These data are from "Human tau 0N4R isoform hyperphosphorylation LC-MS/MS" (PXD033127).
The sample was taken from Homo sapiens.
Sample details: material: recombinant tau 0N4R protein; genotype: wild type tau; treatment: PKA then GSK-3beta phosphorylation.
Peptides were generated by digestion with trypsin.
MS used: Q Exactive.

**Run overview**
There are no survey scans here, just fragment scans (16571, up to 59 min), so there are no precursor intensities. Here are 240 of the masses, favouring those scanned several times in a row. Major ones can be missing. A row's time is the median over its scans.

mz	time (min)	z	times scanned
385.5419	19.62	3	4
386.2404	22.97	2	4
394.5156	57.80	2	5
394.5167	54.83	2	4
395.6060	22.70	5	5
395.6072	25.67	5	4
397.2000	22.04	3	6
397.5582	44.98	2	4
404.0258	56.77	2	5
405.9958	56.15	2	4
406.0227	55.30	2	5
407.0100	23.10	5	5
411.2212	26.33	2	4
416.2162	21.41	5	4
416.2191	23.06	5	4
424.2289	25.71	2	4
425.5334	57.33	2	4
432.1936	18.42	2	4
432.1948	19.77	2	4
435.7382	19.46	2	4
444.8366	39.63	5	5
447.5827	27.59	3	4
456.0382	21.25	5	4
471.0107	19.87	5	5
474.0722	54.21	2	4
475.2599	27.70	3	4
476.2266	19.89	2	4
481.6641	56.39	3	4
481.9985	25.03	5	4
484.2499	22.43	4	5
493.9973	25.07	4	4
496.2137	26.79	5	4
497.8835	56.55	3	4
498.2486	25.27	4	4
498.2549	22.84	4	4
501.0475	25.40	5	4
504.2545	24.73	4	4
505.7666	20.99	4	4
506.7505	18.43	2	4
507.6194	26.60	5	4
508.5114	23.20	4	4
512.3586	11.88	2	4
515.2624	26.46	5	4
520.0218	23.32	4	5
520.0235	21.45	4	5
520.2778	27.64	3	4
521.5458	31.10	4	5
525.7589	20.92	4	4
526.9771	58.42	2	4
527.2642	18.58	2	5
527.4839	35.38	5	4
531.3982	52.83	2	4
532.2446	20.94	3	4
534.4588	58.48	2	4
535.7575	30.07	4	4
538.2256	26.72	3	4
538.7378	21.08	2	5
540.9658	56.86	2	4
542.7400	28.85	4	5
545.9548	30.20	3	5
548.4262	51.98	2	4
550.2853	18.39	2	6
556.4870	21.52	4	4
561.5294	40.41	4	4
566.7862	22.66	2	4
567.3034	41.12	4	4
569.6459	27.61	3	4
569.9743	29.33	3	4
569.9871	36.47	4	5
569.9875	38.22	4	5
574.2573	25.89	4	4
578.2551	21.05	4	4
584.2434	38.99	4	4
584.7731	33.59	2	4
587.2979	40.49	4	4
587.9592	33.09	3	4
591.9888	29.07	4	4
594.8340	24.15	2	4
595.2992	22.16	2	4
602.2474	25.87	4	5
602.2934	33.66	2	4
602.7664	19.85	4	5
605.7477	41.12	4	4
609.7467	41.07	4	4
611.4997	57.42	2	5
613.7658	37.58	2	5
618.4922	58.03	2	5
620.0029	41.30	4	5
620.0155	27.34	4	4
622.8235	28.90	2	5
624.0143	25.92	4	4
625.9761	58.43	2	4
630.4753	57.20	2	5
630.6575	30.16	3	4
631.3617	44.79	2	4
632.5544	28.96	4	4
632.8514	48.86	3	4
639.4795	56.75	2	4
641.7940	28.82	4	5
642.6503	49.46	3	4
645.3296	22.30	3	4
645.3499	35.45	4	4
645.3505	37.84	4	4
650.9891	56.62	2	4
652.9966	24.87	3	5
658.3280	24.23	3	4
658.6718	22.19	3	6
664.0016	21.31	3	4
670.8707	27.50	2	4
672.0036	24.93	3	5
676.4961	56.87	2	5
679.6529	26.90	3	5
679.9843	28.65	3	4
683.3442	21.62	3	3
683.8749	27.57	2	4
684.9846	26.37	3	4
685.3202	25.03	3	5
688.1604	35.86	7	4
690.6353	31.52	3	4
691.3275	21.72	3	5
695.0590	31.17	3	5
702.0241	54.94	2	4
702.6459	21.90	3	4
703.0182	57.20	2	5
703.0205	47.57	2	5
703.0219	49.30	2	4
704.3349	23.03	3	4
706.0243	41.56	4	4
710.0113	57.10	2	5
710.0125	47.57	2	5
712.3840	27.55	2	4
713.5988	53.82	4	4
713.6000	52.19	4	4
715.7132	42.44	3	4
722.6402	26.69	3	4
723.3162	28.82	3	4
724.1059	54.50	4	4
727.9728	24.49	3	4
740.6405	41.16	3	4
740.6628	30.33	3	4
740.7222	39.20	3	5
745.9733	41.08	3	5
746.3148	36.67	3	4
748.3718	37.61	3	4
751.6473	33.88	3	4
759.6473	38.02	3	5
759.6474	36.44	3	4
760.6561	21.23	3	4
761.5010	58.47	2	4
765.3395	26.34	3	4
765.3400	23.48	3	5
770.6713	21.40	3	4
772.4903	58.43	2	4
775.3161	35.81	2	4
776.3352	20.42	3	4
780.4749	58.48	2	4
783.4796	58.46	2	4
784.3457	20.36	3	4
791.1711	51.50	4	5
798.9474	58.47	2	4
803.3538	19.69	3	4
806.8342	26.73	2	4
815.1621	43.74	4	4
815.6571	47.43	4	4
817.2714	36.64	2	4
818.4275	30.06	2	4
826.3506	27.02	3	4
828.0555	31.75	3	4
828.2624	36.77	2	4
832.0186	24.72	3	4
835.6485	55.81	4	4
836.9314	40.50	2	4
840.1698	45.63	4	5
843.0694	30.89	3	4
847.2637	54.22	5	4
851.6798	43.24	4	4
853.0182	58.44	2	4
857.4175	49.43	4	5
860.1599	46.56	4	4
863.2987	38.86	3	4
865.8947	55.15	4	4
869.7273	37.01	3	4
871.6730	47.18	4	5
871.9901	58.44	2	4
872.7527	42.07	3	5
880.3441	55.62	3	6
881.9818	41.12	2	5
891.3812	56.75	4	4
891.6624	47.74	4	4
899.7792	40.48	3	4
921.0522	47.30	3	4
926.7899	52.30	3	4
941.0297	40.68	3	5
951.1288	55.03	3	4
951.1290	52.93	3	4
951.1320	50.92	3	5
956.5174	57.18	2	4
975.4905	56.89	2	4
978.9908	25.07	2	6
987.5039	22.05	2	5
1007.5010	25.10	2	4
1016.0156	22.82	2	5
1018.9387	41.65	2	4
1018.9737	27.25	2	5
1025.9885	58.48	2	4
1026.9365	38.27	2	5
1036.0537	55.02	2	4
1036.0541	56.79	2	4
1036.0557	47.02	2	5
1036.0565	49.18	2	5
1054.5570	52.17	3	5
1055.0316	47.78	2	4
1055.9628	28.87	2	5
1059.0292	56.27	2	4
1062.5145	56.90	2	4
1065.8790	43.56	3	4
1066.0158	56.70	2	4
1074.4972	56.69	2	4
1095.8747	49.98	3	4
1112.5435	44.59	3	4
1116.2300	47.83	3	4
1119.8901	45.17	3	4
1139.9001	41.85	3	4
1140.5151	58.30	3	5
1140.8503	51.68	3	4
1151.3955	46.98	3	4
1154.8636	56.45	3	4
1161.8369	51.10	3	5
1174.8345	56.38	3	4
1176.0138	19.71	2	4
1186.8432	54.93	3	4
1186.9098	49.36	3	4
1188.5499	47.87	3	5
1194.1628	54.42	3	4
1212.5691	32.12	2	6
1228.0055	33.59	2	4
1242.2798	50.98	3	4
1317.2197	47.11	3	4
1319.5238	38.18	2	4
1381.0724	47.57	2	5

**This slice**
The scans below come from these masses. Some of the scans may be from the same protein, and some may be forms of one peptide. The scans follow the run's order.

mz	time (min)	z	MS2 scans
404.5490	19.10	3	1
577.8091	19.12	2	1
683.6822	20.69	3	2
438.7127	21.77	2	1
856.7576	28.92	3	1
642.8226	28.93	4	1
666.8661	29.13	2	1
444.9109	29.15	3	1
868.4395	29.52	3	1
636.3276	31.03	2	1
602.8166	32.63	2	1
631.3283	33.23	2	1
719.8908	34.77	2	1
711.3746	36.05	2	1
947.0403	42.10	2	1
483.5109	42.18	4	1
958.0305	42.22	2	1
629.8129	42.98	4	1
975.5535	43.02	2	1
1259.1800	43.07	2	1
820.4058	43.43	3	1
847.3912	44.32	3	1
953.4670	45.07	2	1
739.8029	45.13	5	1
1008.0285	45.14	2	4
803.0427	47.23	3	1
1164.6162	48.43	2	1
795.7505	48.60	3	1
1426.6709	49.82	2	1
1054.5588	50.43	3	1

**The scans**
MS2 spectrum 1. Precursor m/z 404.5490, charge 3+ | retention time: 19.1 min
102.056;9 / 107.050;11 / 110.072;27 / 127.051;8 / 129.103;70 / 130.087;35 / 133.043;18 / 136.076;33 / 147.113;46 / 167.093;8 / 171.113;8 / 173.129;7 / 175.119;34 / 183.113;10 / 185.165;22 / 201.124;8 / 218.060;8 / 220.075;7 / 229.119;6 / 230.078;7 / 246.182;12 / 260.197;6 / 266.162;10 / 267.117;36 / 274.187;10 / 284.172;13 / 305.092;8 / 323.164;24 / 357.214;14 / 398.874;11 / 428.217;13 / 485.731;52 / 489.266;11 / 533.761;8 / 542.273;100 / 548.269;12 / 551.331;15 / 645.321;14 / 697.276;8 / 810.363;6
Identified fragments: y8++ (542.27), y7++ (485.73), y1 (175.12), Imm-H (110.07), Imm-C(cam) (133.04), b3 (357.21), y6++ (428.22), parent-NH3+++ (398.87), y2 (274.19), y8-NH3++ (533.76)
Candidate sequences: {"KLDH[+57.0215]C[+57.0215]NIVR": 0.70, "another sequence or form": 0.30}
Protein: Glycogen synthase kinase-3 beta (GSK3B, P49841) (or a close relative), if the peptide is right

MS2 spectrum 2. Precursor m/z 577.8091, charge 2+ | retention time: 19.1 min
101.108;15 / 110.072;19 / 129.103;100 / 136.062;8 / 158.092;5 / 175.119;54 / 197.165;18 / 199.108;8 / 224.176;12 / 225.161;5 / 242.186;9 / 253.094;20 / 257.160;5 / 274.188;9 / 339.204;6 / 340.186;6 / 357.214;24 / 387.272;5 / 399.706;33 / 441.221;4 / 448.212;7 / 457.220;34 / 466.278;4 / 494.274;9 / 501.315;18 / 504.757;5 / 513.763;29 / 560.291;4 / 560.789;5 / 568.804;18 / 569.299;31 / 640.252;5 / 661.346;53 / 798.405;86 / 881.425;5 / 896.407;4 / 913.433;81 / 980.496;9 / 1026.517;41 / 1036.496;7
Identified fragments: y6 (798.41), y7 (913.43), y1 (175.12), y5 (661.35), y8 (1026.52), y7++ (457.22), y6++ (399.71), parent-NH3++ (569.30), y8++ (513.76), b3 (357.21), internal DH (253.09), Imm-H (110.07), y4 (501.32), parent-H2O++ (568.80), a1 (101.11), b2-H2O (224.18), y2 (274.19), b2 (242.19), b8 (980.50), b4 (494.27), y7-H2O++ (448.21), b3-H2O (339.20), b3-NH3 (340.19), b7 (881.43), y2-NH3 (257.16), y8-H2O++ (504.76), y3 (387.27), y1-NH3 (158.09), b2-NH3 (225.16), y7-NH3 (896.41), a4 (466.28), b7++ (441.22)
Candidate sequences: {"KLDHC[+57.0215]NIVR": 0.99}
Protein: Glycogen synthase kinase-3 beta (GSK3B, P49841) (or a close relative)

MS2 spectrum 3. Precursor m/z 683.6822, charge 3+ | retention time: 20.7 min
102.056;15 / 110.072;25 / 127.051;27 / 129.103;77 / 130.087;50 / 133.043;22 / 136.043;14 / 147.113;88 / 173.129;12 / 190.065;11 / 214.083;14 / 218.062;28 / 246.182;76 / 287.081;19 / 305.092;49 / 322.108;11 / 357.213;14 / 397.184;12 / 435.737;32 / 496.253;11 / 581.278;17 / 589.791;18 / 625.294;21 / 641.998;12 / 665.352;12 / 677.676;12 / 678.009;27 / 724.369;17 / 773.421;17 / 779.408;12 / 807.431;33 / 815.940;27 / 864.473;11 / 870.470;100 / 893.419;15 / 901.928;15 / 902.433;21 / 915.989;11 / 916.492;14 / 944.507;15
Identified fragments: y7 (870.47), y1 (147.11), y1-H2O (129.10), y2 (246.18), y1-NH3 (130.09), y7++ (435.74), parent-NH3+++ M+1 (678.01), Imm-H (110.07), b15++ M+1 (902.43), b10++ (589.79), b10-NH3++ (581.28), y6-H2O (724.37), b15++ (901.93), Imm-E (102.06), b15-NH3++ (893.42), y3-H2O (357.21), parent-NH3+++ (677.68), internal KTHE (496.25)
Candidate sequences: {"KMMSNQYVPVKTHEEVK as its M+1 isotope": 0.45, "another sequence or form": 0.55}
Protein: Uveal autoantigen with coiled-coil domains and ankyrin repeats (UACA, Q9BZF9), if the peptide is right

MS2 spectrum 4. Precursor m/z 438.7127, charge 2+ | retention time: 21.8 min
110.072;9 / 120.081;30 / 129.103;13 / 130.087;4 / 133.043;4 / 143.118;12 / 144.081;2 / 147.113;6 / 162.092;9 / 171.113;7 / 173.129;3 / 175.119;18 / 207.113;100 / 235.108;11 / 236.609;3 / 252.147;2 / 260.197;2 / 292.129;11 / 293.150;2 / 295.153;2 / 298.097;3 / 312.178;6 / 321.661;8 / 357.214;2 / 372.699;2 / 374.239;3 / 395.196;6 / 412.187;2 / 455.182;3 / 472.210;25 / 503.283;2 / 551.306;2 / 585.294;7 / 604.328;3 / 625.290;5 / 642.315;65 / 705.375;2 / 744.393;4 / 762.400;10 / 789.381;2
Identified fragments: a2 (207.11), y5 (642.32), Imm-F (120.08), y3 (472.21), y1 (175.12), internal GI-CO (143.12), b3 (292.13), b2 (235.11), Imm-H (110.07), y5++ (321.66), y4 (585.29), internal GI (171.11), y6++ (395.20), y2 (312.18), y5-NH3 (625.29), Imm-C(cam) (133.04), y3-NH3 (455.18), internal C[+57.0215]H (298.10), y2-NH3 (295.15), y6 (789.38), y4++ (293.15)
Candidate sequences: {"SFGIC[+57.0215]HR": 0.99}
Protein: Glycogen synthase kinase-3 beta (GSK3B, P49841)

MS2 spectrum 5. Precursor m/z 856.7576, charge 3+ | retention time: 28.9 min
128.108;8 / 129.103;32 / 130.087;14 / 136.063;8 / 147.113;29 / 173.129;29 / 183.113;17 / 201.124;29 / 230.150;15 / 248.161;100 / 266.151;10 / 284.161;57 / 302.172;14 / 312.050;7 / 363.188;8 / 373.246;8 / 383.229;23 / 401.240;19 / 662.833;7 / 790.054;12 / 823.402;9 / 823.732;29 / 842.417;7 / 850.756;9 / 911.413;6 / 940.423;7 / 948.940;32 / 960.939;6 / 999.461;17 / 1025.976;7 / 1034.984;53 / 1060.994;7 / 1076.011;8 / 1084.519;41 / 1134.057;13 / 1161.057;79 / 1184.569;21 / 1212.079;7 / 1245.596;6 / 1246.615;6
Identified fragments: y2 (248.16), b22++ (1161.06), b3-H2O (284.16), y19++ (1034.98), y20++ (1084.52), y1-H2O (129.10), y17++ (948.94), y1 (147.11), y23+++ (823.73), a2 (173.13), b2 (201.12), b4-H2O (383.23), y22++ (1184.57), b4 (401.24), y18++ (999.46), b2-H2O (183.11), y2-H2O (230.15), y1-NH3 (130.09), b3 (302.17), y21++ (1134.06), y22+++ (790.05), parent-H2O+++ (850.76), a4 (373.25), y20-NH3++ (1076.01), y3 (363.19), y19-H2O++ (1025.98), y17-NH3++ (940.42)
Candidate sequences: {"VTTVVATPGQGPDRPQEVSYTDTK with a sodium ion in place of a proton (+21.982 Da) (unlocalised)": 0.40, "another sequence or form": 0.60}
Protein: Glycogen synthase kinase-3 beta (GSK3B, P49841), if the peptide is right

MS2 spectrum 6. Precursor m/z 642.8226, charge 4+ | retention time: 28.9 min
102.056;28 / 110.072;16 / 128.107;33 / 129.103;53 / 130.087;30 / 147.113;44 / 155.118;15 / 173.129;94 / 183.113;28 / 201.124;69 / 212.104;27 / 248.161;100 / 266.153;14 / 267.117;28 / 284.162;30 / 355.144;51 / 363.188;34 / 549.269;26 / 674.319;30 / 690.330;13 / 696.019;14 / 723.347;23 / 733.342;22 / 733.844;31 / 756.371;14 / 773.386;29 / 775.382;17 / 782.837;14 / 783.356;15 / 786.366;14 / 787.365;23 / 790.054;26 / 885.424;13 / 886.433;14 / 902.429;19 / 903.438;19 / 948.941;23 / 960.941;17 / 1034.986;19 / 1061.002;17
Identified fragments: y2 (248.16), a2 (173.13), b2 (201.12), y1-H2O (129.10), y1 (147.11), y3 (363.19), b3-H2O (284.16), y1-NH3 (130.09), Imm-E (102.06), b2-H2O (183.11), y22+++ (790.05), y17++ (948.94), y20+++ (723.35), y19++ (1034.99), y21+++ (756.37), y19+++ (690.33)
Candidate sequences: {"VTTVVATPGQGPDRPQEVSYTDTK with a sodium ion in place of a proton (+21.982 Da); the site is not settled": 0.40, "another sequence or form": 0.60}
Protein: Glycogen synthase kinase-3 beta (GSK3B, P49841), if the peptide is right

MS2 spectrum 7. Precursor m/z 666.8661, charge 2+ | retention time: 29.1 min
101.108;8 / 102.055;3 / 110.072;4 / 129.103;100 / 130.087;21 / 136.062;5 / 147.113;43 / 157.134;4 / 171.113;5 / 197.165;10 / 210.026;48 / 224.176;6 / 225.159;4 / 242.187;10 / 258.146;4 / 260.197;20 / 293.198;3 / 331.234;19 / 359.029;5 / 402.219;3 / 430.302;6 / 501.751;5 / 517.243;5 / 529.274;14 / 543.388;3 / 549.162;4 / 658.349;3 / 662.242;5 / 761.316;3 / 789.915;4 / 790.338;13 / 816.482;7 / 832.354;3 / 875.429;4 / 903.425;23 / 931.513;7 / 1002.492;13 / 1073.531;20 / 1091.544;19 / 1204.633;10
Identified fragments: y1-H2O (129.10), y1 (147.11), b8 (903.43), y1-NH3 (130.09), b10 (1073.53), y2 (260.20), y10 (1091.54), y3 (331.23), b7 (790.34), b9 (1002.49), b2 (242.19), y11 (1204.63), a1 (101.11), y9 (931.51), y8 (816.48), y4 (430.30), b2-H2O (224.18), internal VA (171.11), b4 (517.24), b9++ (501.75), a8 (875.43), b2-NH3 (225.16), Imm-E (102.06), b3 (402.22), parent-NH3++ (658.35), y5 (543.39)
Candidate sequences: {"KLC[+57.0215]DSGELVAIK": 0.99}
Protein: Glycogen synthase kinase-3 beta (GSK3B, P49841)

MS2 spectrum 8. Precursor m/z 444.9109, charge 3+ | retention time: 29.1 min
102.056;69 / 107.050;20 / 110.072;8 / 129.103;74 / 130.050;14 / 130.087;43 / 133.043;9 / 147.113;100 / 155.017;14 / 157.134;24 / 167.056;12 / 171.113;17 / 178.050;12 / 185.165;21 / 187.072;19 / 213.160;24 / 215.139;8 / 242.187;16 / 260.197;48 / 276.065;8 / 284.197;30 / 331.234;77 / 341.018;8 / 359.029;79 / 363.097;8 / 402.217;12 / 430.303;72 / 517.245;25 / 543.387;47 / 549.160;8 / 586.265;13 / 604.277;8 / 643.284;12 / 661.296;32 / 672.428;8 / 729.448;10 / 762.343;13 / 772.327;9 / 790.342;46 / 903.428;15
The same neutral mass as scan 7, in a different charge state and at about the same time. Shared peaks include scan 7's b4, b7, b8, y1, y2, y3, y4 and y5.
Identified fragments: y1 (147.11), y3 (331.23), y1-H2O (129.10), y4 (430.30), Imm-E (102.06), y2 (260.20), y5 (543.39), b7 (790.34), y1-NH3 (130.09), b6 (661.30), internal LVA (284.20), b4 (517.25), internal LV (213.16), internal LV-CO (185.17), internal GE (187.07), internal VA (171.11), b2 (242.19), b8 (903.43), b5-H2O (586.27), a7 (762.34), b3 (402.22), b6-H2O (643.28), y7 (729.45), Imm-C(cam) (133.04), b7-H2O (772.33), b5 (604.28), internal C[+57.0215]D (276.07), y6 (672.43), internal C[+57.0215]DS (363.10)
Candidate sequences: {"KLC[+57.0215]DSGELVAIK": 0.99}
Protein: Glycogen synthase kinase-3 beta (GSK3B, P49841)

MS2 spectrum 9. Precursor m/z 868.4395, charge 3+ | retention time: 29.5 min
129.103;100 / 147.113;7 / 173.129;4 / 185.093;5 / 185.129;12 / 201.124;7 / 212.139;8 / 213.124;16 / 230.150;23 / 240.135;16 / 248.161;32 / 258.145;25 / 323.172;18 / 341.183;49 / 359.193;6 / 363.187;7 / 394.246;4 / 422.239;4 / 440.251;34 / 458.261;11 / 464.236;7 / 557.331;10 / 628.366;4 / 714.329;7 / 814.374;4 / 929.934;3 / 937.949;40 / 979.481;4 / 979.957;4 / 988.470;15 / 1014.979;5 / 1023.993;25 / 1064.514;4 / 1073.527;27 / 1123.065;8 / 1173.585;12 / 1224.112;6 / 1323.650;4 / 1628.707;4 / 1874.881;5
Identified fragments: a1 (129.10), b3-H2O (341.18), y17++ (937.95), b4-H2O (440.25), y2 (248.16), y20++ (1073.53), y19++ (1023.99), b2 (258.15), a2 (230.15), b2-H2O (240.14), y18++ (988.47), y22++ (1173.59), b4 (458.26), b5 (557.33), y21++ (1123.07), internal TV (201.12), y1 (147.11), y6 (714.33), y4 (464.24), y3 (363.19), y23++ (1224.11), b3 (359.19), y17 (1874.88), y19-H2O++ (1014.98), internal TV-CO (173.13), y11 (1323.65), y18-NH3++ (979.96), y20-H2O++ (1064.51), b6 (628.37)
Candidate sequences: {"[+57.0215]-VTTVVATPGQGPDRPQEVSYTDTK": 0.85, "another sequence or form": 0.15}
Protein: Glycogen synthase kinase-3 beta (GSK3B, P49841)

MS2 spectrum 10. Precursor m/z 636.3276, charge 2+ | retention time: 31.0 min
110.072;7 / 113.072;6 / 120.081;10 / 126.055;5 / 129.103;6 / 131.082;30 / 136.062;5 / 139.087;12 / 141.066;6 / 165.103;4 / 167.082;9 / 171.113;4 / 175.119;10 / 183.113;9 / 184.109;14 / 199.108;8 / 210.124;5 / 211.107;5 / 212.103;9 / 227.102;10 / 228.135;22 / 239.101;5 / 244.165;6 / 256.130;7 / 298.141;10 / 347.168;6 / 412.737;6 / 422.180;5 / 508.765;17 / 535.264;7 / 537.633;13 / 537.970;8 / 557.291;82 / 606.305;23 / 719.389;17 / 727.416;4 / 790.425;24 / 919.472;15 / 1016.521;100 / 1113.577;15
Identified fragments: y9 (1016.52), y10++ (557.29), a1 (131.08), y7 (790.43), y5 (606.31), a2 (228.14), y9++ (508.77), y6 (719.39), y10 (1113.58), y8 (919.47), internal PE (227.10), y1 (175.12), internal PEA (298.14), internal PE-CO (199.11), b2 (256.13), y4 (535.26), y3 (422.18)
Candidate sequences: {"[+57.0215]-TPPEAIALC[+57.0215]SR": 0.80, "another sequence or form": 0.20}
Protein: Glycogen synthase kinase-3 beta (GSK3B, P49841), if the peptide is right

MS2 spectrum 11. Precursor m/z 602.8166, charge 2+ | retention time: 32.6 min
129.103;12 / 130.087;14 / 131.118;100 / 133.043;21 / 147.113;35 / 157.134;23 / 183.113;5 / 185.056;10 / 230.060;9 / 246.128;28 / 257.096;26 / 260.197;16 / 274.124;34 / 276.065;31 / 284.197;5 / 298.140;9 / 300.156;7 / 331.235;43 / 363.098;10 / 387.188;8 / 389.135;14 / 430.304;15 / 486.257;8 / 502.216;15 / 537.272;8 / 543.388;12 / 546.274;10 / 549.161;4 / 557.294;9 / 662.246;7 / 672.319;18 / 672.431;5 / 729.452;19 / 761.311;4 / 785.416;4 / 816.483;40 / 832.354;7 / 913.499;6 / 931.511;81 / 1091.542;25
Against scan 8, the neutral mass is about 128.09 Da lighter. The peaks in common include scan 8's y1, y2, y3, y4, y5, y6 and y7. Shifted by that mass: scan 8's b3 to 274.12 (b2 here), b7 to 662.25 (b6 here).
Identified fragments: y9 (931.51), y3 (331.24), y8 (816.48), y1 (147.11), b2 (274.12), internal C[+57.0215]D (276.07), a2 (246.13), y10 (1091.54), Imm-C(cam) (133.04), y7 (729.45), y2 (260.20), y4 (430.30), y1-NH3 (130.09), y5 (543.39), y1-H2O (129.10), y10++ (546.27), internal C[+57.0215]DS (363.10), y10-H2O++ (537.27), internal SGEL (387.19), internal GEL (300.16), b6 (662.25), y9-H2O (913.50), internal LVA (284.20), y6 (672.43)
Candidate sequences: {"LC[+57.0215]DSGELVAIK": 0.99}
Protein: Glycogen synthase kinase-3 beta (GSK3B, P49841)

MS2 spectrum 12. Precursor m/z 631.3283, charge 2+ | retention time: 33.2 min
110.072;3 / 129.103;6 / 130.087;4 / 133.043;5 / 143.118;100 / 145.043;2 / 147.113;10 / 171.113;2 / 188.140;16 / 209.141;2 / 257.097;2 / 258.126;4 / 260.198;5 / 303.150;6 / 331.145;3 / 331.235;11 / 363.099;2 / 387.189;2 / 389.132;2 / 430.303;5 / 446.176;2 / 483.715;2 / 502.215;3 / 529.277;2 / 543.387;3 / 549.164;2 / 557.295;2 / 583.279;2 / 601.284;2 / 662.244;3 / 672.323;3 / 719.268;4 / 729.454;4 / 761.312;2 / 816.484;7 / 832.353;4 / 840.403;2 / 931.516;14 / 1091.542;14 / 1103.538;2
Against scan 11, the neutral mass is about 57.02 Da heavier. Shared peaks include scan 11's y2, y3, y4, y5, y7, y8, y9 and y10. Moved by the same mass: that scan's b2 to 331.15, b6 to 719.27.
Identified fragments: a1 (143.12), y10 (1091.54), y9 (931.52), y3 (331.24), y1 (147.11), y8 (816.48), y1-H2O (129.10), a2 (303.15), y4 (430.30), y2 (260.20), Imm-C(cam) (133.04), b7 (832.35), y1-NH3 (130.09), y7 (729.45), b6 (719.27), b2 (331.15), y5 (543.39), internal SGEL (387.19), b3 (446.18), internal DSGE (389.13), b1 (171.11), internal C[+57.0215]DS (363.10)
Candidate sequences: {"[+57.0215]-LC[+57.0215]DSGELVAIK": 0.85, "another sequence or form": 0.15}
Protein: Glycogen synthase kinase-3 beta (GSK3B, P49841)

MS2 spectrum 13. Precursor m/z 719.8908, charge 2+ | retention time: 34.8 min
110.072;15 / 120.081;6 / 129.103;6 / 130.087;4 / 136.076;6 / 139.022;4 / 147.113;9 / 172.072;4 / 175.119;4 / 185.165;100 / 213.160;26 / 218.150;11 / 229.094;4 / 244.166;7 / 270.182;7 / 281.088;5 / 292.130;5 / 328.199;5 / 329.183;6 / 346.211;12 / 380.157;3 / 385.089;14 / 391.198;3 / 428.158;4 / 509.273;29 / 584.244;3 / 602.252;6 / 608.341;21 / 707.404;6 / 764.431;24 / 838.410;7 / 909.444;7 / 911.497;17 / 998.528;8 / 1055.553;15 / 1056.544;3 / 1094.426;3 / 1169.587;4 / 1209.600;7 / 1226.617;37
Identified fragments: a2 (185.17), y12 (1226.62), y4 (509.27), b2 (213.16), y7 (764.43), y5 (608.34), y8 (911.50), y10 (1055.55), y3 (346.21), y2 (218.15), y1 (147.11), y9 (998.53), b3 (270.18), y12-NH3 (1209.60), Imm-Y (136.08), y1-H2O (129.10), Imm-F (120.08), y6 (707.40), y3-NH3 (329.18), internal YQ (292.13), y3-H2O (328.20), internal GNG (229.09), internal GN (172.07), y1-NH3 (130.09), y11 (1169.59), internal VYQ (391.20)
Candidate sequences: {"VIGNGSFGVVYQAK": 0.99}
Protein: Glycogen synthase kinase-3 beta (GSK3B, P49841)

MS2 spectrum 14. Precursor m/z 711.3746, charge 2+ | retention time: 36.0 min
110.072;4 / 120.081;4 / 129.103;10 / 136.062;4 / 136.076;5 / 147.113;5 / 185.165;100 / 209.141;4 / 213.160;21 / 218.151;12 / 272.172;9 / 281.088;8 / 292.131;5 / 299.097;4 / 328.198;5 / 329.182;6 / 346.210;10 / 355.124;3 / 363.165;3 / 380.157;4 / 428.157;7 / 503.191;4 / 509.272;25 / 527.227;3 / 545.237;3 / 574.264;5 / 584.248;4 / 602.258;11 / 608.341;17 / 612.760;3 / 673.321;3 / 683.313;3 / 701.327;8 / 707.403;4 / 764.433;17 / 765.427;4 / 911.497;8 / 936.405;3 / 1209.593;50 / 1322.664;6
Relative to scan 13, the neutral mass is about 17.03 Da lighter. The peaks in common include that scan's b2, y1, y2, y3, y4, y5, y7 and y8. Moved by the same mass: scan 13's y12 to 1209.59.
Identified fragments: a2 (185.17), y12 (1209.59), y4 (509.27), b2 (213.16), y7 (764.43), y5 (608.34), y2 (218.15), y1-H2O (129.10), y3 (346.21), y8 (911.50), y3-NH3 (329.18), Imm-Y (136.08), y1 (147.11), y3-H2O (328.20), internal YQ (292.13), Imm-F (120.08), internal GN[-17.0265]GS (299.10), internal YQA (363.17)
Candidate sequences: {"VIGN[-17.0265]GSFGVVYQAK": 0.70, "another sequence or form": 0.30}
Protein: Glycogen synthase kinase-3 beta (GSK3B, P49841), if the peptide is right

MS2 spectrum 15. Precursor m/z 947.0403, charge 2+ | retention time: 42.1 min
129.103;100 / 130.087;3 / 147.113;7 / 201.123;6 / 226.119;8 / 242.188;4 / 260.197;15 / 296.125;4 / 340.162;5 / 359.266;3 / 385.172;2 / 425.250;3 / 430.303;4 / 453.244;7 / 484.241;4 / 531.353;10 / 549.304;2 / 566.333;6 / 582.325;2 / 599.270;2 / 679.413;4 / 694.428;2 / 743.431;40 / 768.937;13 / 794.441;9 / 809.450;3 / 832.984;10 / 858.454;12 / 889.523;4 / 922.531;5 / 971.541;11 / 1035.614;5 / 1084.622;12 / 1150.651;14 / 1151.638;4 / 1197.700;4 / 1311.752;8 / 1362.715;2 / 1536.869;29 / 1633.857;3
Identified fragments: y1-H2O (129.10), y7 (743.43), y14 (1536.87), y2 (260.20), b10 (1150.65), y14++ (768.94), y8 (858.45), y10 (1084.62), y9 (971.54), y15++ (832.98), y5 (531.35), internal PQ (226.12), y12 (1311.75), y1 (147.11), internal PQNL (453.24), a2 (201.12), internal PQNLL (566.33), internal PQN (340.16), b8 (922.53), b9 (1035.61), y16++ (889.52), internal PDTAV (484.24), y2-H2O (242.19), y4 (430.30), y11 (1197.70), internal PQNLLL (679.41), b7 (809.45), b15 (1633.86), y1-NH3 (130.09), y3 (359.27), internal PDTA (385.17), b12 (1362.72), b5 (582.33)
Candidate sequences: {"DIKPQNLLLDPDTAVLK": 0.99}
Protein: Glycogen synthase kinase-3 beta (GSK3B, P49841)

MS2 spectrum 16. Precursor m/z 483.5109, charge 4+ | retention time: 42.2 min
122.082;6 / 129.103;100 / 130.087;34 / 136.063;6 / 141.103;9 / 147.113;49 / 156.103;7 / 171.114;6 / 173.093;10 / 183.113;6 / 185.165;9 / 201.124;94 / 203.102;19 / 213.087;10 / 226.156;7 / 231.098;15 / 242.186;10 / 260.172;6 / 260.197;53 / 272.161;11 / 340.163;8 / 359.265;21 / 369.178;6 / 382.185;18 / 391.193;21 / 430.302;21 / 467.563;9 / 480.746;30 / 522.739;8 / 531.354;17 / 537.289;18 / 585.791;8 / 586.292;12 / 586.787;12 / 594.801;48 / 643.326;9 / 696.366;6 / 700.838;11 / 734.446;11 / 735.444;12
Identified fragments: no assignments
Candidate sequences: unassigned

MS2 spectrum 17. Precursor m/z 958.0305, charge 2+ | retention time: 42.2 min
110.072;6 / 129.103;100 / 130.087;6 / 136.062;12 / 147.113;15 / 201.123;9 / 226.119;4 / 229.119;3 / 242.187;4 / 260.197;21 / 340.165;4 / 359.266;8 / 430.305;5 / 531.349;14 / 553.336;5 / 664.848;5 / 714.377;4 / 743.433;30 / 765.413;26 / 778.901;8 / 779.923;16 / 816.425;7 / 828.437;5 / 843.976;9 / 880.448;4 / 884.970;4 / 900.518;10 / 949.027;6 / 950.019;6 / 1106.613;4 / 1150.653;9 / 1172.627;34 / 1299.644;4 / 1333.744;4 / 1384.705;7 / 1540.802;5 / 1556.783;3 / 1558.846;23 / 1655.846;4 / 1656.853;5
Relative to scan 15, the neutral mass is about 21.98 Da heavier. Recurring here: scan 15's y1, y2, y3, y4, y5 and y7. Moved by the same mass: scan 15's b10 to 1172.63, b12 to 1384.71, b15 to 1655.85, y8 to 880.45, y10 to 1106.61.
Identified fragments: y1-H2O (129.10), b10 (1172.63), y7 (743.43), y14 (1558.85), y2 (260.20), y14++ (779.92), y1 (147.11), y5 (531.35), y16++ (900.52), y15++ (843.98), a2 (201.12), y3 (359.27), b14++ (778.90), b12 (1384.71), y1-NH3 (130.09), parent-H2O++ (949.03), b15++ (828.44), b15 M+1 (1656.85), y4 (430.31), y2-H2O (242.19), b16++ (884.97), internal PQ (226.12), y12 (1333.74), y8 (880.45), internal PQN (340.17), y10 (1106.61), b15 (1655.85), b14 (1556.78), b2 (229.12)
Candidate sequences: {"DIKPQNLLLDPDTAVLK and a sodium ion in place of a proton (+21.982 Da), position not fixed by the fragments": 0.90}
Protein: Glycogen synthase kinase-3 beta (GSK3B, P49841)

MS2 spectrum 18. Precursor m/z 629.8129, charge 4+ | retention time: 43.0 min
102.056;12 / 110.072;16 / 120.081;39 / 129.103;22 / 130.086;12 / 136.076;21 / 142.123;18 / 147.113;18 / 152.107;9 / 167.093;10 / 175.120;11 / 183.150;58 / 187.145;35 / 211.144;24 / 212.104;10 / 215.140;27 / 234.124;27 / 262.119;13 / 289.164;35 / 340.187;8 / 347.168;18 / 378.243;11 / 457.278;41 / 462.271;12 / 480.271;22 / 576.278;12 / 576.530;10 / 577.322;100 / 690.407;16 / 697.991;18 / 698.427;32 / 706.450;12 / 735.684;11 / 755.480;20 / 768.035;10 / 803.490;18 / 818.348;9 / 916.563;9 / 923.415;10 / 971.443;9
Identified fragments: y4 (457.28), Imm-F (120.08), a2 (187.15), b2 (215.14), y1-H2O (129.10), y17+++ (697.99), y1 (147.11), Imm-H (110.07), y1-NH3 (130.09), Imm-E (102.06), y19++++ (576.28), y18+++ (735.68), y19+++ (768.04), y19++++ M+1 (576.53), internal PLE (340.19)
Candidate sequences: {"LTPLEAC[+57.0215]AH[+57.0215]SFFDELRDPNVK": 0.15, "LTPLEAC[+57.0215]AHSFFDELRD[+57.0215]PNVK": 0.05, "LTPLEAC[+57.0215]AHSFFD[+57.0215]ELRDPNVK": 0.05, "another sequence or form": 0.75}
Localization is not certain.
Protein: Glycogen synthase kinase-3 beta (GSK3B, P49841), if the peptide is right

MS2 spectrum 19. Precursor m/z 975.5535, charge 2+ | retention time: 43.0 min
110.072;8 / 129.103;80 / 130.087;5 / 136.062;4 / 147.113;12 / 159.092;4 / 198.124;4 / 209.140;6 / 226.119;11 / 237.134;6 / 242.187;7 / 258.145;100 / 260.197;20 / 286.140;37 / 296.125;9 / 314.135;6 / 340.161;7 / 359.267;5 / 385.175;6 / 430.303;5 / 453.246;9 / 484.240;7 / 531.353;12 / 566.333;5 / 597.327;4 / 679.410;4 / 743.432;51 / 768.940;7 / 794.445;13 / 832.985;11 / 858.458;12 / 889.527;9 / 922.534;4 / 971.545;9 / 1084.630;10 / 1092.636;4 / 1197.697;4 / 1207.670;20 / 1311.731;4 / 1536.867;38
Relative to scan 15, this peptide measures about 57.03 Da heavier. The peaks in common include that scan's y7, y8, y9, y10, y14, y14++, y15++ and y16++. Shifted by that mass: that scan's b9 to 1092.64, b10 to 1207.67.
Identified fragments: a2 (258.15), y1-H2O (129.10), y7 (743.43), y14 (1536.87), b2 (286.14), y2 (260.20), b10 (1207.67), y1 (147.11), y5 (531.35), y8 (858.46), internal PQ (226.12), y15++ (832.99), y10 (1084.63), y9 (971.55), internal PQNL (453.25), y16++ (889.53), internal PDT-H2O (296.13), y14++ (768.94), y2-H2O (242.19), internal PQN (340.16), internal PDTAV (484.24), internal PDT (314.14), internal PDTA (385.18), y1-NH3 (130.09), internal PQNLL (566.33), y3 (359.27), y4 (430.30), internal PQ-CO (198.12), internal PDTAVL (597.33), b9 (1092.64)
Candidate sequences: {"[+57.0215]-DIKPQNLLLDPDTAVLK": 0.75, "D[+57.0215]IKPQNLLLDPDTAVLK": 0.15}
Localization is not certain.
Protein: Glycogen synthase kinase-3 beta (GSK3B, P49841)

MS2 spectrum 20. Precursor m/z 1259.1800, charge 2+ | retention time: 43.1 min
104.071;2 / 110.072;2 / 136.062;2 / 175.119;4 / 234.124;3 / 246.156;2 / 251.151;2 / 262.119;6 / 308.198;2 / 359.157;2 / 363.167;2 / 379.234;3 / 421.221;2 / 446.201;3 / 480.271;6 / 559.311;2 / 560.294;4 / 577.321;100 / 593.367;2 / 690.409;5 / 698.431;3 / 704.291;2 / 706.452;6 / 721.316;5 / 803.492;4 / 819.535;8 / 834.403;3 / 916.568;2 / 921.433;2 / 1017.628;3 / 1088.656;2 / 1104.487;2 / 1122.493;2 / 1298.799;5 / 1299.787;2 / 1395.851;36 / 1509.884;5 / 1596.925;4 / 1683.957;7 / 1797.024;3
Identified fragments: y5 (577.32), y13 (1395.85), y16 (1683.96), y4 (480.27), b2 (262.12), b6 (721.32), y14 (1509.88), y12 (1298.80), y6 (690.41), y5-NH3 (560.29), y15 (1596.93), y7 (803.49), y1 (175.12), b4-H2O (446.20), y9 (1017.63), y13++ (698.43), b7 (834.40), internal PPLA (379.23), y17 (1797.02), a2 (234.12), b10-H2O (1104.49), b8 (921.43), y2 (246.16), internal TQE (359.16), y10 (1088.66), b3 (363.17), y8 (916.57), b6-NH3 (704.29), internal PPL (308.20), internal PPLATI (593.37), Imm-H (110.07)
Candidate sequences: {"NFTTQELSSNPPLATILIPPHAR": 0.99}
Protein: Glycogen synthase kinase-3 beta (GSK3B, P49841)

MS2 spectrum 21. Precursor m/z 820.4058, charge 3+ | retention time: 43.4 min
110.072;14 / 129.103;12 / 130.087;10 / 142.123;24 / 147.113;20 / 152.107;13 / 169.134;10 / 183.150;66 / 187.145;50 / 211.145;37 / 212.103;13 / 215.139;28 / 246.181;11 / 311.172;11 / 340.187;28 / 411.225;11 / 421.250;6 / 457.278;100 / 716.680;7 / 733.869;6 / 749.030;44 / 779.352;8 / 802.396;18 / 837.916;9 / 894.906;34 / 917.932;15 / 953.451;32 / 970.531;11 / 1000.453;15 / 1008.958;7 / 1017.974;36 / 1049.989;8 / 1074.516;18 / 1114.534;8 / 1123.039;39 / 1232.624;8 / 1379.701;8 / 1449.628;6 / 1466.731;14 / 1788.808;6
Identified fragments: y4 (457.28), internal PL-CO (183.15), a2 (187.15), y19+++ (749.03), y19++ (1123.04), internal PL (211.15), y17++ (1017.97), y16++ (953.45), internal PLE (340.19), b2 (215.14), y1 (147.11), y13++ (802.40), y18++ (1074.52), y15++ (917.93), y12 (1466.73), Imm-H (110.07), internal PN (212.10), y1-H2O (129.10), internal PLEA (411.23), y8 (970.53), y2 (246.18), internal PNV (311.17), y1-NH3 (130.09), y14++ (837.92), y11 (1379.70), y10 (1232.62), y19-NH3++ (1114.53), y18+++ (716.68), y17-H2O++ (1008.96), y12++ (733.87), y7++ (421.25)
Candidate sequences: {"LTPLEAC[+57.0215]AHSFFDELRDPNVK": 0.99}
Protein: Glycogen synthase kinase-3 beta (GSK3B, P49841)

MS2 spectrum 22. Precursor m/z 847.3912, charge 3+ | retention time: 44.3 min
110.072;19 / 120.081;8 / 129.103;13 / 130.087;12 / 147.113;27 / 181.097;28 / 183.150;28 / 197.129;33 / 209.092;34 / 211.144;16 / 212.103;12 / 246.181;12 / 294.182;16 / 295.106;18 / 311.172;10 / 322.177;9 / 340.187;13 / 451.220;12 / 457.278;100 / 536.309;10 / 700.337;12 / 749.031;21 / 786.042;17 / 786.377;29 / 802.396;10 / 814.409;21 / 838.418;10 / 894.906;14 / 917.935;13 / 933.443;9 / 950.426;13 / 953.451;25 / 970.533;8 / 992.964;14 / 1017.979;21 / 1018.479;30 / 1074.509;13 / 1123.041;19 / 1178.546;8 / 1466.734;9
Identified fragments: y4 (457.28), b2-H3PO4 (197.13), y17++ M+1 (1018.48), internal PL-CO (183.15), y1 (147.11), y16++ (953.45), y17++ (1017.98), parent-H3PO4+++ (814.41), y19+++ (749.03), y19++ (1123.04), Imm-H (110.07), b2 (295.11), b3-H3PO4 (294.18), internal PL (211.14), b17-H3PO4++ (992.96), y18++ (1074.51), y1-H2O (129.10), internal PLE (340.19), y15++ (917.94), y1-NH3 (130.09), internal PN (212.10), y2 (246.18), y13++ (802.40), internal PNV (311.17), b5-H3PO4 (536.31), b8-H3PO4 (838.42), internal PLE-H2O (322.18), y12 (1466.73), y8 (970.53), Imm-F (120.08)
Candidate sequences: {"LT[+79.9663]PLEAC[+57.0215]AHSFFDELRDPNVK as its M+1 isotope": 0.99}
Protein: Glycogen synthase kinase-3 beta (GSK3B, P49841)

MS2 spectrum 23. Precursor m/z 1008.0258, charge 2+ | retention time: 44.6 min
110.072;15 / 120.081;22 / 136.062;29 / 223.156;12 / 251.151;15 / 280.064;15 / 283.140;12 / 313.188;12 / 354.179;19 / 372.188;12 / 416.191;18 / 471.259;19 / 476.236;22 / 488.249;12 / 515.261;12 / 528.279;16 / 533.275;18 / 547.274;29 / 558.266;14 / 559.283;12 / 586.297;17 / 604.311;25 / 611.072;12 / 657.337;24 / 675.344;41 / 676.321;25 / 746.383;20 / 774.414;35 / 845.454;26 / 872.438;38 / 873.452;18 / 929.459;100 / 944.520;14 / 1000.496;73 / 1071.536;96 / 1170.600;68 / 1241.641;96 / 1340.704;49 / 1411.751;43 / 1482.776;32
Identified fragments: no assignments
Candidate sequences: unassigned

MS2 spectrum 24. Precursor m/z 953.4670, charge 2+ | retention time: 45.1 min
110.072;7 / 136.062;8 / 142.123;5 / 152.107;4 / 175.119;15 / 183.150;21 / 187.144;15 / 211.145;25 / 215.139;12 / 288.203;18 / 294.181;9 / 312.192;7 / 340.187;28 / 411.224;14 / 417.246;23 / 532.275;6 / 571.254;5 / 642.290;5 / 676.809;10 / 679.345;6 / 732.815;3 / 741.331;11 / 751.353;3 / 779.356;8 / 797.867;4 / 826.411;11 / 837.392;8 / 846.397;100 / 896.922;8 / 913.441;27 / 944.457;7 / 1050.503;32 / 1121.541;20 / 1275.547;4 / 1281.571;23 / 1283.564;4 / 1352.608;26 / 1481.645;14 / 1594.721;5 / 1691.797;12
Compared with scan 21, this peptide measures about 553.28 Da lighter. The peaks in common include scan 21's b2. Moved by the same mass, divided by the ion's charge: that scan's y8 to 417.25 (y3 here), y10 to 679.35 (y5 here), y11 to 826.41 (y6 here), y12 to 913.44 (y7 here), y16++ to 676.81 (y11++ here).
Identified fragments: y14++ (846.40), y8 (1050.50), internal PLE (340.19), y7 (913.44), y11 (1352.61), internal PL (211.15), y10 (1281.57), y3 (417.25), internal PL-CO (183.15), y9 (1121.54), y2 (288.20), y1 (175.12), a2 (187.14), y12 (1481.65), internal PLEA (411.22), b2 (215.14), y14 (1691.80), y12++ (741.33), y6 (826.41), y11++ (676.81), b3-H2O (294.18), y15++ (896.92), y14-H2O++ (837.39), parent-H2O++ (944.46), Imm-H (110.07), b3 (312.19), y5 (679.35), y4 (532.28), internal PLEAC[+57.0215]A (642.29), y13 (1594.72), internal PLEAC[+57.0215] (571.25), y13++ (797.87), y12-NH3++ (732.82)
Candidate sequences: {"LTPLEAC[+57.0215]AHSFFDELR": 0.99}
Protein: Glycogen synthase kinase-3 beta (GSK3B, P49841)

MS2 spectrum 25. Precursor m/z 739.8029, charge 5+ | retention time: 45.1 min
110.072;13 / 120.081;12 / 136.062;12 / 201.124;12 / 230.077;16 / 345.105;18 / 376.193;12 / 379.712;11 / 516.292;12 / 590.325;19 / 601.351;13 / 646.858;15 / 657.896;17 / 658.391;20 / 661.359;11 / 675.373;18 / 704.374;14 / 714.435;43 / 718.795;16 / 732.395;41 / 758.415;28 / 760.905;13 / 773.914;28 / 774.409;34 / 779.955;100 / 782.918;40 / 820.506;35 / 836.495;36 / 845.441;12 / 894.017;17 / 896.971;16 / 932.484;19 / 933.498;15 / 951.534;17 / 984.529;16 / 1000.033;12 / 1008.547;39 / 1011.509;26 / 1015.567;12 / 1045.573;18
Identified fragments: y7 (732.40), b7 (758.42), b11++ (590.33), b18++ (951.53), Imm-F (120.08), y10 (1015.57), b6 (661.36)
Candidate sequences: {"FELTGIPPAPRGVPQIEVTFDIDANGILNVSAVDK as its M+2 isotope": 0.45, "FELTGIPPAPRGVPQIEVTFDIDAN[+0.9840]GILNVSAVDK as its M+1 isotope": 0.10, "another sequence or form": 0.45}
Deamidation and a 13C precursor both add about 1 Da.
Protein: Heat shock cognate 71 kDa protein (HSPA8, P11142), if the peptide is right

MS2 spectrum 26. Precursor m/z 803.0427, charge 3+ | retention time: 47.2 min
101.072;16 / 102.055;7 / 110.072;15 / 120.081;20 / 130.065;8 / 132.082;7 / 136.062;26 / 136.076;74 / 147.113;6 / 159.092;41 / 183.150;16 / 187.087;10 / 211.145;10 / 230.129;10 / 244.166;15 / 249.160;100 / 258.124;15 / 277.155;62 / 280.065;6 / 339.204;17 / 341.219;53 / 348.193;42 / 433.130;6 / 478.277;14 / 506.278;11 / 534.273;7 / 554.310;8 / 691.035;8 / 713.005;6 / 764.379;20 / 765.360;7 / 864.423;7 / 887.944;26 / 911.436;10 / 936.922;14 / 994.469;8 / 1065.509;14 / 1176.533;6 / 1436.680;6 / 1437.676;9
Identified fragments: a2 (249.16), Imm-Y (136.08), b2 (277.16), y3 (341.22), b3 (348.19), Imm-W (159.09), y17-H3PO4++ (887.94), Imm-F (120.08), internal PLQ (339.20), internal PL-CO (183.15), Imm-Q (101.07), y2 (244.17), internal AW (258.12), Imm-H (110.07), y17++ (936.92), y11-H3PO4 (1065.51), y4 (478.28), a4 (506.28), internal AW-CO (230.13), internal PL (211.15), y9 (911.44), y14-H3PO4 M+1 (1437.68), y10-H3PO4 (994.47), b4 (534.27), y14-H3PO4 (1436.68), y1 (147.11)
Candidate sequences: {"YIAWPLQGWQAT[+79.9663]FGGGDHPPK as its M+1 isotope": 0.99}
Protein: Glutathione S-transferase class-mu 26 kDa isozyme (P08515, Schistosoma japonicum)

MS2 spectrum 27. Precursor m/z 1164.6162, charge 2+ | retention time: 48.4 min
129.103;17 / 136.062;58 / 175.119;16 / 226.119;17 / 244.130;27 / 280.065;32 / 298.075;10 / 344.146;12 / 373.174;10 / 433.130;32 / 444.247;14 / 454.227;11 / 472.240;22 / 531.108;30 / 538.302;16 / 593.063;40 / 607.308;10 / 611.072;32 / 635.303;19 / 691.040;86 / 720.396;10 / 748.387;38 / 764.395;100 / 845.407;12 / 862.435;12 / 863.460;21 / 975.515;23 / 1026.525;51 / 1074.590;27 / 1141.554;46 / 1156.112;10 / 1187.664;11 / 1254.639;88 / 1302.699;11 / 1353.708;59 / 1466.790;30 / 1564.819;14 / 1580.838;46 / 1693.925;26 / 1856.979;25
Identified fragments: y6 (764.40), y10 (1254.64), y11 (1353.71), y8 (1026.53), y13 (1580.84), y9 (1141.55), b6 (748.39), y12 (1466.79), b2 (244.13), b9 (1074.59), y14 (1693.93), y15 (1856.98), b8 (975.52), b4 (472.24), y7 (863.46), b5 (635.30), b2-H2O (226.12), y4 (538.30), y1 (175.12), a4 (444.25), b13 (1564.82), internal DEV (344.15), b7-NH3 (845.41), b7 (862.44), b4-H2O (454.23), b10 (1187.66), b11 (1302.70), a5 (607.31), b3 (373.17), a6 (720.40)
Candidate sequences: {"KDEVYLNLVLDYVPETVYR": 0.99}
Protein: Glycogen synthase kinase-3 beta (GSK3B, P49841)

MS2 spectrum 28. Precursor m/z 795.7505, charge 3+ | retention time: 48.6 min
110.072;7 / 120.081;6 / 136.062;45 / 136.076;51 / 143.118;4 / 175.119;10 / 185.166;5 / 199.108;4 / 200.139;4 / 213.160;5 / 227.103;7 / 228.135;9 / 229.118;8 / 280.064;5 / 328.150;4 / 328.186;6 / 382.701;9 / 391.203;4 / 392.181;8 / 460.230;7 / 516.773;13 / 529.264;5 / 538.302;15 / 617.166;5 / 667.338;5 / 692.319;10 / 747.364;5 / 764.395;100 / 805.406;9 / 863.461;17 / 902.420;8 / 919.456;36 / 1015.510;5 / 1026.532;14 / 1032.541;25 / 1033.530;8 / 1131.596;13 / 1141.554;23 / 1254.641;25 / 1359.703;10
Identified fragments: y6 (764.40), Imm-Y (136.08), b7 (919.46), b8 (1032.54), y10 (1254.64), y9 (1141.55), y7 (863.46), y4 (538.30), y8 (1026.53), b9 (1131.60), b8++ (516.77), b5 (692.32), y1 (175.12), b11 (1359.70), y6++ (382.70), internal LN (228.14), b6 (805.41), b7-NH3 (902.42), internal EV (229.12), internal EVY (392.18), internal PE (227.10), b7++ (460.23), internal VLD (328.19), b8-NH3 (1015.51), internal LV-CO (185.17), y5 (667.34), y6-NH3 (747.36), internal LV (213.16), b4 (529.26), internal PE-CO (199.11), internal PET (328.15), internal LN-CO (200.14)
Candidate sequences: {"[+57.0215]-KDEVYLNLVLDYVPETVYR": 0.25, "KDE[+57.0215]VYLNLVLDYVPETVYR": 0.20, "K[+57.0215]DEVYLNLVLDYVPETVYR": 0.20, "KD[+57.0215]EVYLNLVLDYVPETVYR": 0.10, "another sequence or form": 0.25}
Localization is not certain.
Protein: Glycogen synthase kinase-3 beta (GSK3B, P49841), if the peptide is right

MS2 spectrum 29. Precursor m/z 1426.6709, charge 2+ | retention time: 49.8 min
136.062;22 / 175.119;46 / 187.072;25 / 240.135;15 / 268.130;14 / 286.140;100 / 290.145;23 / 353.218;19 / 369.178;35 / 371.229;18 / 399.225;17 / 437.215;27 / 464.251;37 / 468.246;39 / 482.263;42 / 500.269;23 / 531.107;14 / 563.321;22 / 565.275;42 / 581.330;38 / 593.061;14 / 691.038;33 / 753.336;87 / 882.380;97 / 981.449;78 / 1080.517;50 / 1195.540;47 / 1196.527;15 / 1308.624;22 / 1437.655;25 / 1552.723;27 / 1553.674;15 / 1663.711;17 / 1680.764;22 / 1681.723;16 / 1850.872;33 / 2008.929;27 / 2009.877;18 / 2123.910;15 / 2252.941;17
Identified fragments: no assignments
Candidate sequences: unassigned

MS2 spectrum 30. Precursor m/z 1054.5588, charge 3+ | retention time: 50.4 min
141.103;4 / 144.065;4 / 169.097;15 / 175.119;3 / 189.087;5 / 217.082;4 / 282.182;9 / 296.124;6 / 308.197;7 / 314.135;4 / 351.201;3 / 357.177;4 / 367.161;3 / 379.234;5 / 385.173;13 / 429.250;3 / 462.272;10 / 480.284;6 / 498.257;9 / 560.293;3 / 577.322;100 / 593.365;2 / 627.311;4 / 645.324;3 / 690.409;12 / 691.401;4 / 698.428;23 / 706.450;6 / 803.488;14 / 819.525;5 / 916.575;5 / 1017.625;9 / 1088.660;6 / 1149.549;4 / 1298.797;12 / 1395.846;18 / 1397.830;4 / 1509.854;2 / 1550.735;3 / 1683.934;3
Relative to scan 20, the neutral mass is about 644.31 Da heavier. Recurring here: scan 20's y6, y7, y8, y9, y10, y12, y13 and y13++.
Identified fragments: y5 (577.32), y13++ (698.43), y13 (1395.85), internal PA (169.10), y7 (803.49), b4 (385.17), y6 (690.41), y12 (1298.80), b5 (498.26), y9 (1017.63), internal PAL (282.18), internal PPL (308.20), y10 (1088.66), internal PPLAT (480.28), b3-H2O (296.12), internal PPLA (379.23), y8 (916.58), a2 (189.09), b2 (217.08), a4 (357.18), internal PA-CO (141.10), b3 (314.14), b6-H2O (627.31), y1 (175.12), y5-NH3 (560.29), internal PALF (429.25), b4-H2O (367.16), b6 (645.32), internal PPLATI (593.37)
Candidate sequences: {"DTPALFNFTTQELSSNPPLATILIPPHAR": 0.99}
Protein: Glycogen synthase kinase-3 beta (GSK3B, P49841)

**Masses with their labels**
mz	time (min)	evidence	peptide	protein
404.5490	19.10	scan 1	KLDH[+57.0215]C[+57.0215]NIVR (uncertain)	GSK3B (or a close relative), if the peptide is right
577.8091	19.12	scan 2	KLDHC[+57.0215]NIVR	GSK3B (or a close relative)
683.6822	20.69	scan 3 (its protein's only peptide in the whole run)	KMMSNQYVPVKTHEEVK as its M+1 isotope (only a guess)	UACA, if the peptide is right (rests on one peptide)
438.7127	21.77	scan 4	SFGIC[+57.0215]HR	GSK3B
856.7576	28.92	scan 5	VTTVVATPGQGPDRPQEVSYTDTK plus a sodium ion in place of a proton (+21.982 Da), site not determined (only a guess)	GSK3B, if the peptide is right
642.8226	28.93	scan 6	VTTVVATPGQGPDRPQEVSYTDTK and a sodium ion in place of a proton (+21.982 Da), position not fixed by the fragments (only a guess)	GSK3B, if the peptide is right
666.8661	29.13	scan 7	KLC[+57.0215]DSGELVAIK	GSK3B
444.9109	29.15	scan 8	KLC[+57.0215]DSGELVAIK	GSK3B
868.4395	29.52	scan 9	[+57.0215]-VTTVVATPGQGPDRPQEVSYTDTK	GSK3B
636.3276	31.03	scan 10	[+57.0215]-TPPEAIALC[+57.0215]SR (uncertain)	GSK3B, if the peptide is right
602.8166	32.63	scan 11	LC[+57.0215]DSGELVAIK	GSK3B
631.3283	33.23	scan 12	[+57.0215]-LC[+57.0215]DSGELVAIK	GSK3B
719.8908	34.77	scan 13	VIGNGSFGVVYQAK	GSK3B
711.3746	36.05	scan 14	VIGN[-17.0265]GSFGVVYQAK (uncertain)	GSK3B, if the peptide is right
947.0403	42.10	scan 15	DIKPQNLLLDPDTAVLK	GSK3B
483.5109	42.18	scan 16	not assigned	-
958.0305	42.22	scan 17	DIKPQNLLLDPDTAVLK, carrying a sodium ion in place of a proton (+21.982 Da) at an undetermined site	GSK3B
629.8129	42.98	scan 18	LTPLEAC[+57.0215]AH[+57.0215]SFFDELRDPNVK (only a guess)	GSK3B, if the peptide is right
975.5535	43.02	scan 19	[+57.0215]-DIKPQNLLLDPDTAVLK (site uncertain)	GSK3B
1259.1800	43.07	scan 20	NFTTQELSSNPPLATILIPPHAR	GSK3B
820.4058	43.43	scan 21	LTPLEAC[+57.0215]AHSFFDELRDPNVK	GSK3B
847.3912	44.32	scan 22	LT[+79.9663]PLEAC[+57.0215]AHSFFDELRDPNVK as its M+1 isotope	GSK3B
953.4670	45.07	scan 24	LTPLEAC[+57.0215]AHSFFDELR	GSK3B
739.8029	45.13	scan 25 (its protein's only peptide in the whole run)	FELTGIPPAPRGVPQIEVTFDIDANGILNVSAVDK as its M+2 isotope (only a guess)	HSPA8, if the peptide is right (rests on one peptide)
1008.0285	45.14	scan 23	not assigned	-
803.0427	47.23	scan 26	YIAWPLQGWQAT[+79.9663]FGGGDHPPK as its M+1 isotope	Glutathione S-transferase class-mu 26 kDa isozyme (P08515)
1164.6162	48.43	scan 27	KDEVYLNLVLDYVPETVYR	GSK3B
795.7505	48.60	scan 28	[+57.0215]-KDEVYLNLVLDYVPETVYR (only a guess)	GSK3B, if the peptide is right
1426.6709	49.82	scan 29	not assigned	-
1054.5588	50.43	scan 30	DTPALFNFTTQELSSNPPLATILIPPHAR	GSK3B

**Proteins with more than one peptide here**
- Scans 2, 4, 7, 8, 9, 11, 12, 13, 15, 17, 19, 20, 21, 22, 24, 27 and 30: 12 peptides of Glycogen synthase kinase-3 beta (GSK3B, P49841). These scans cover residues 37-85, 103-111, 123-141, 174-197, 329-349 and 355-383 of its 420 residues. 1 of the peptides could also come from a close relative. Scans 1, 5, 6, 10, 14, 18 and 28 may belong here too.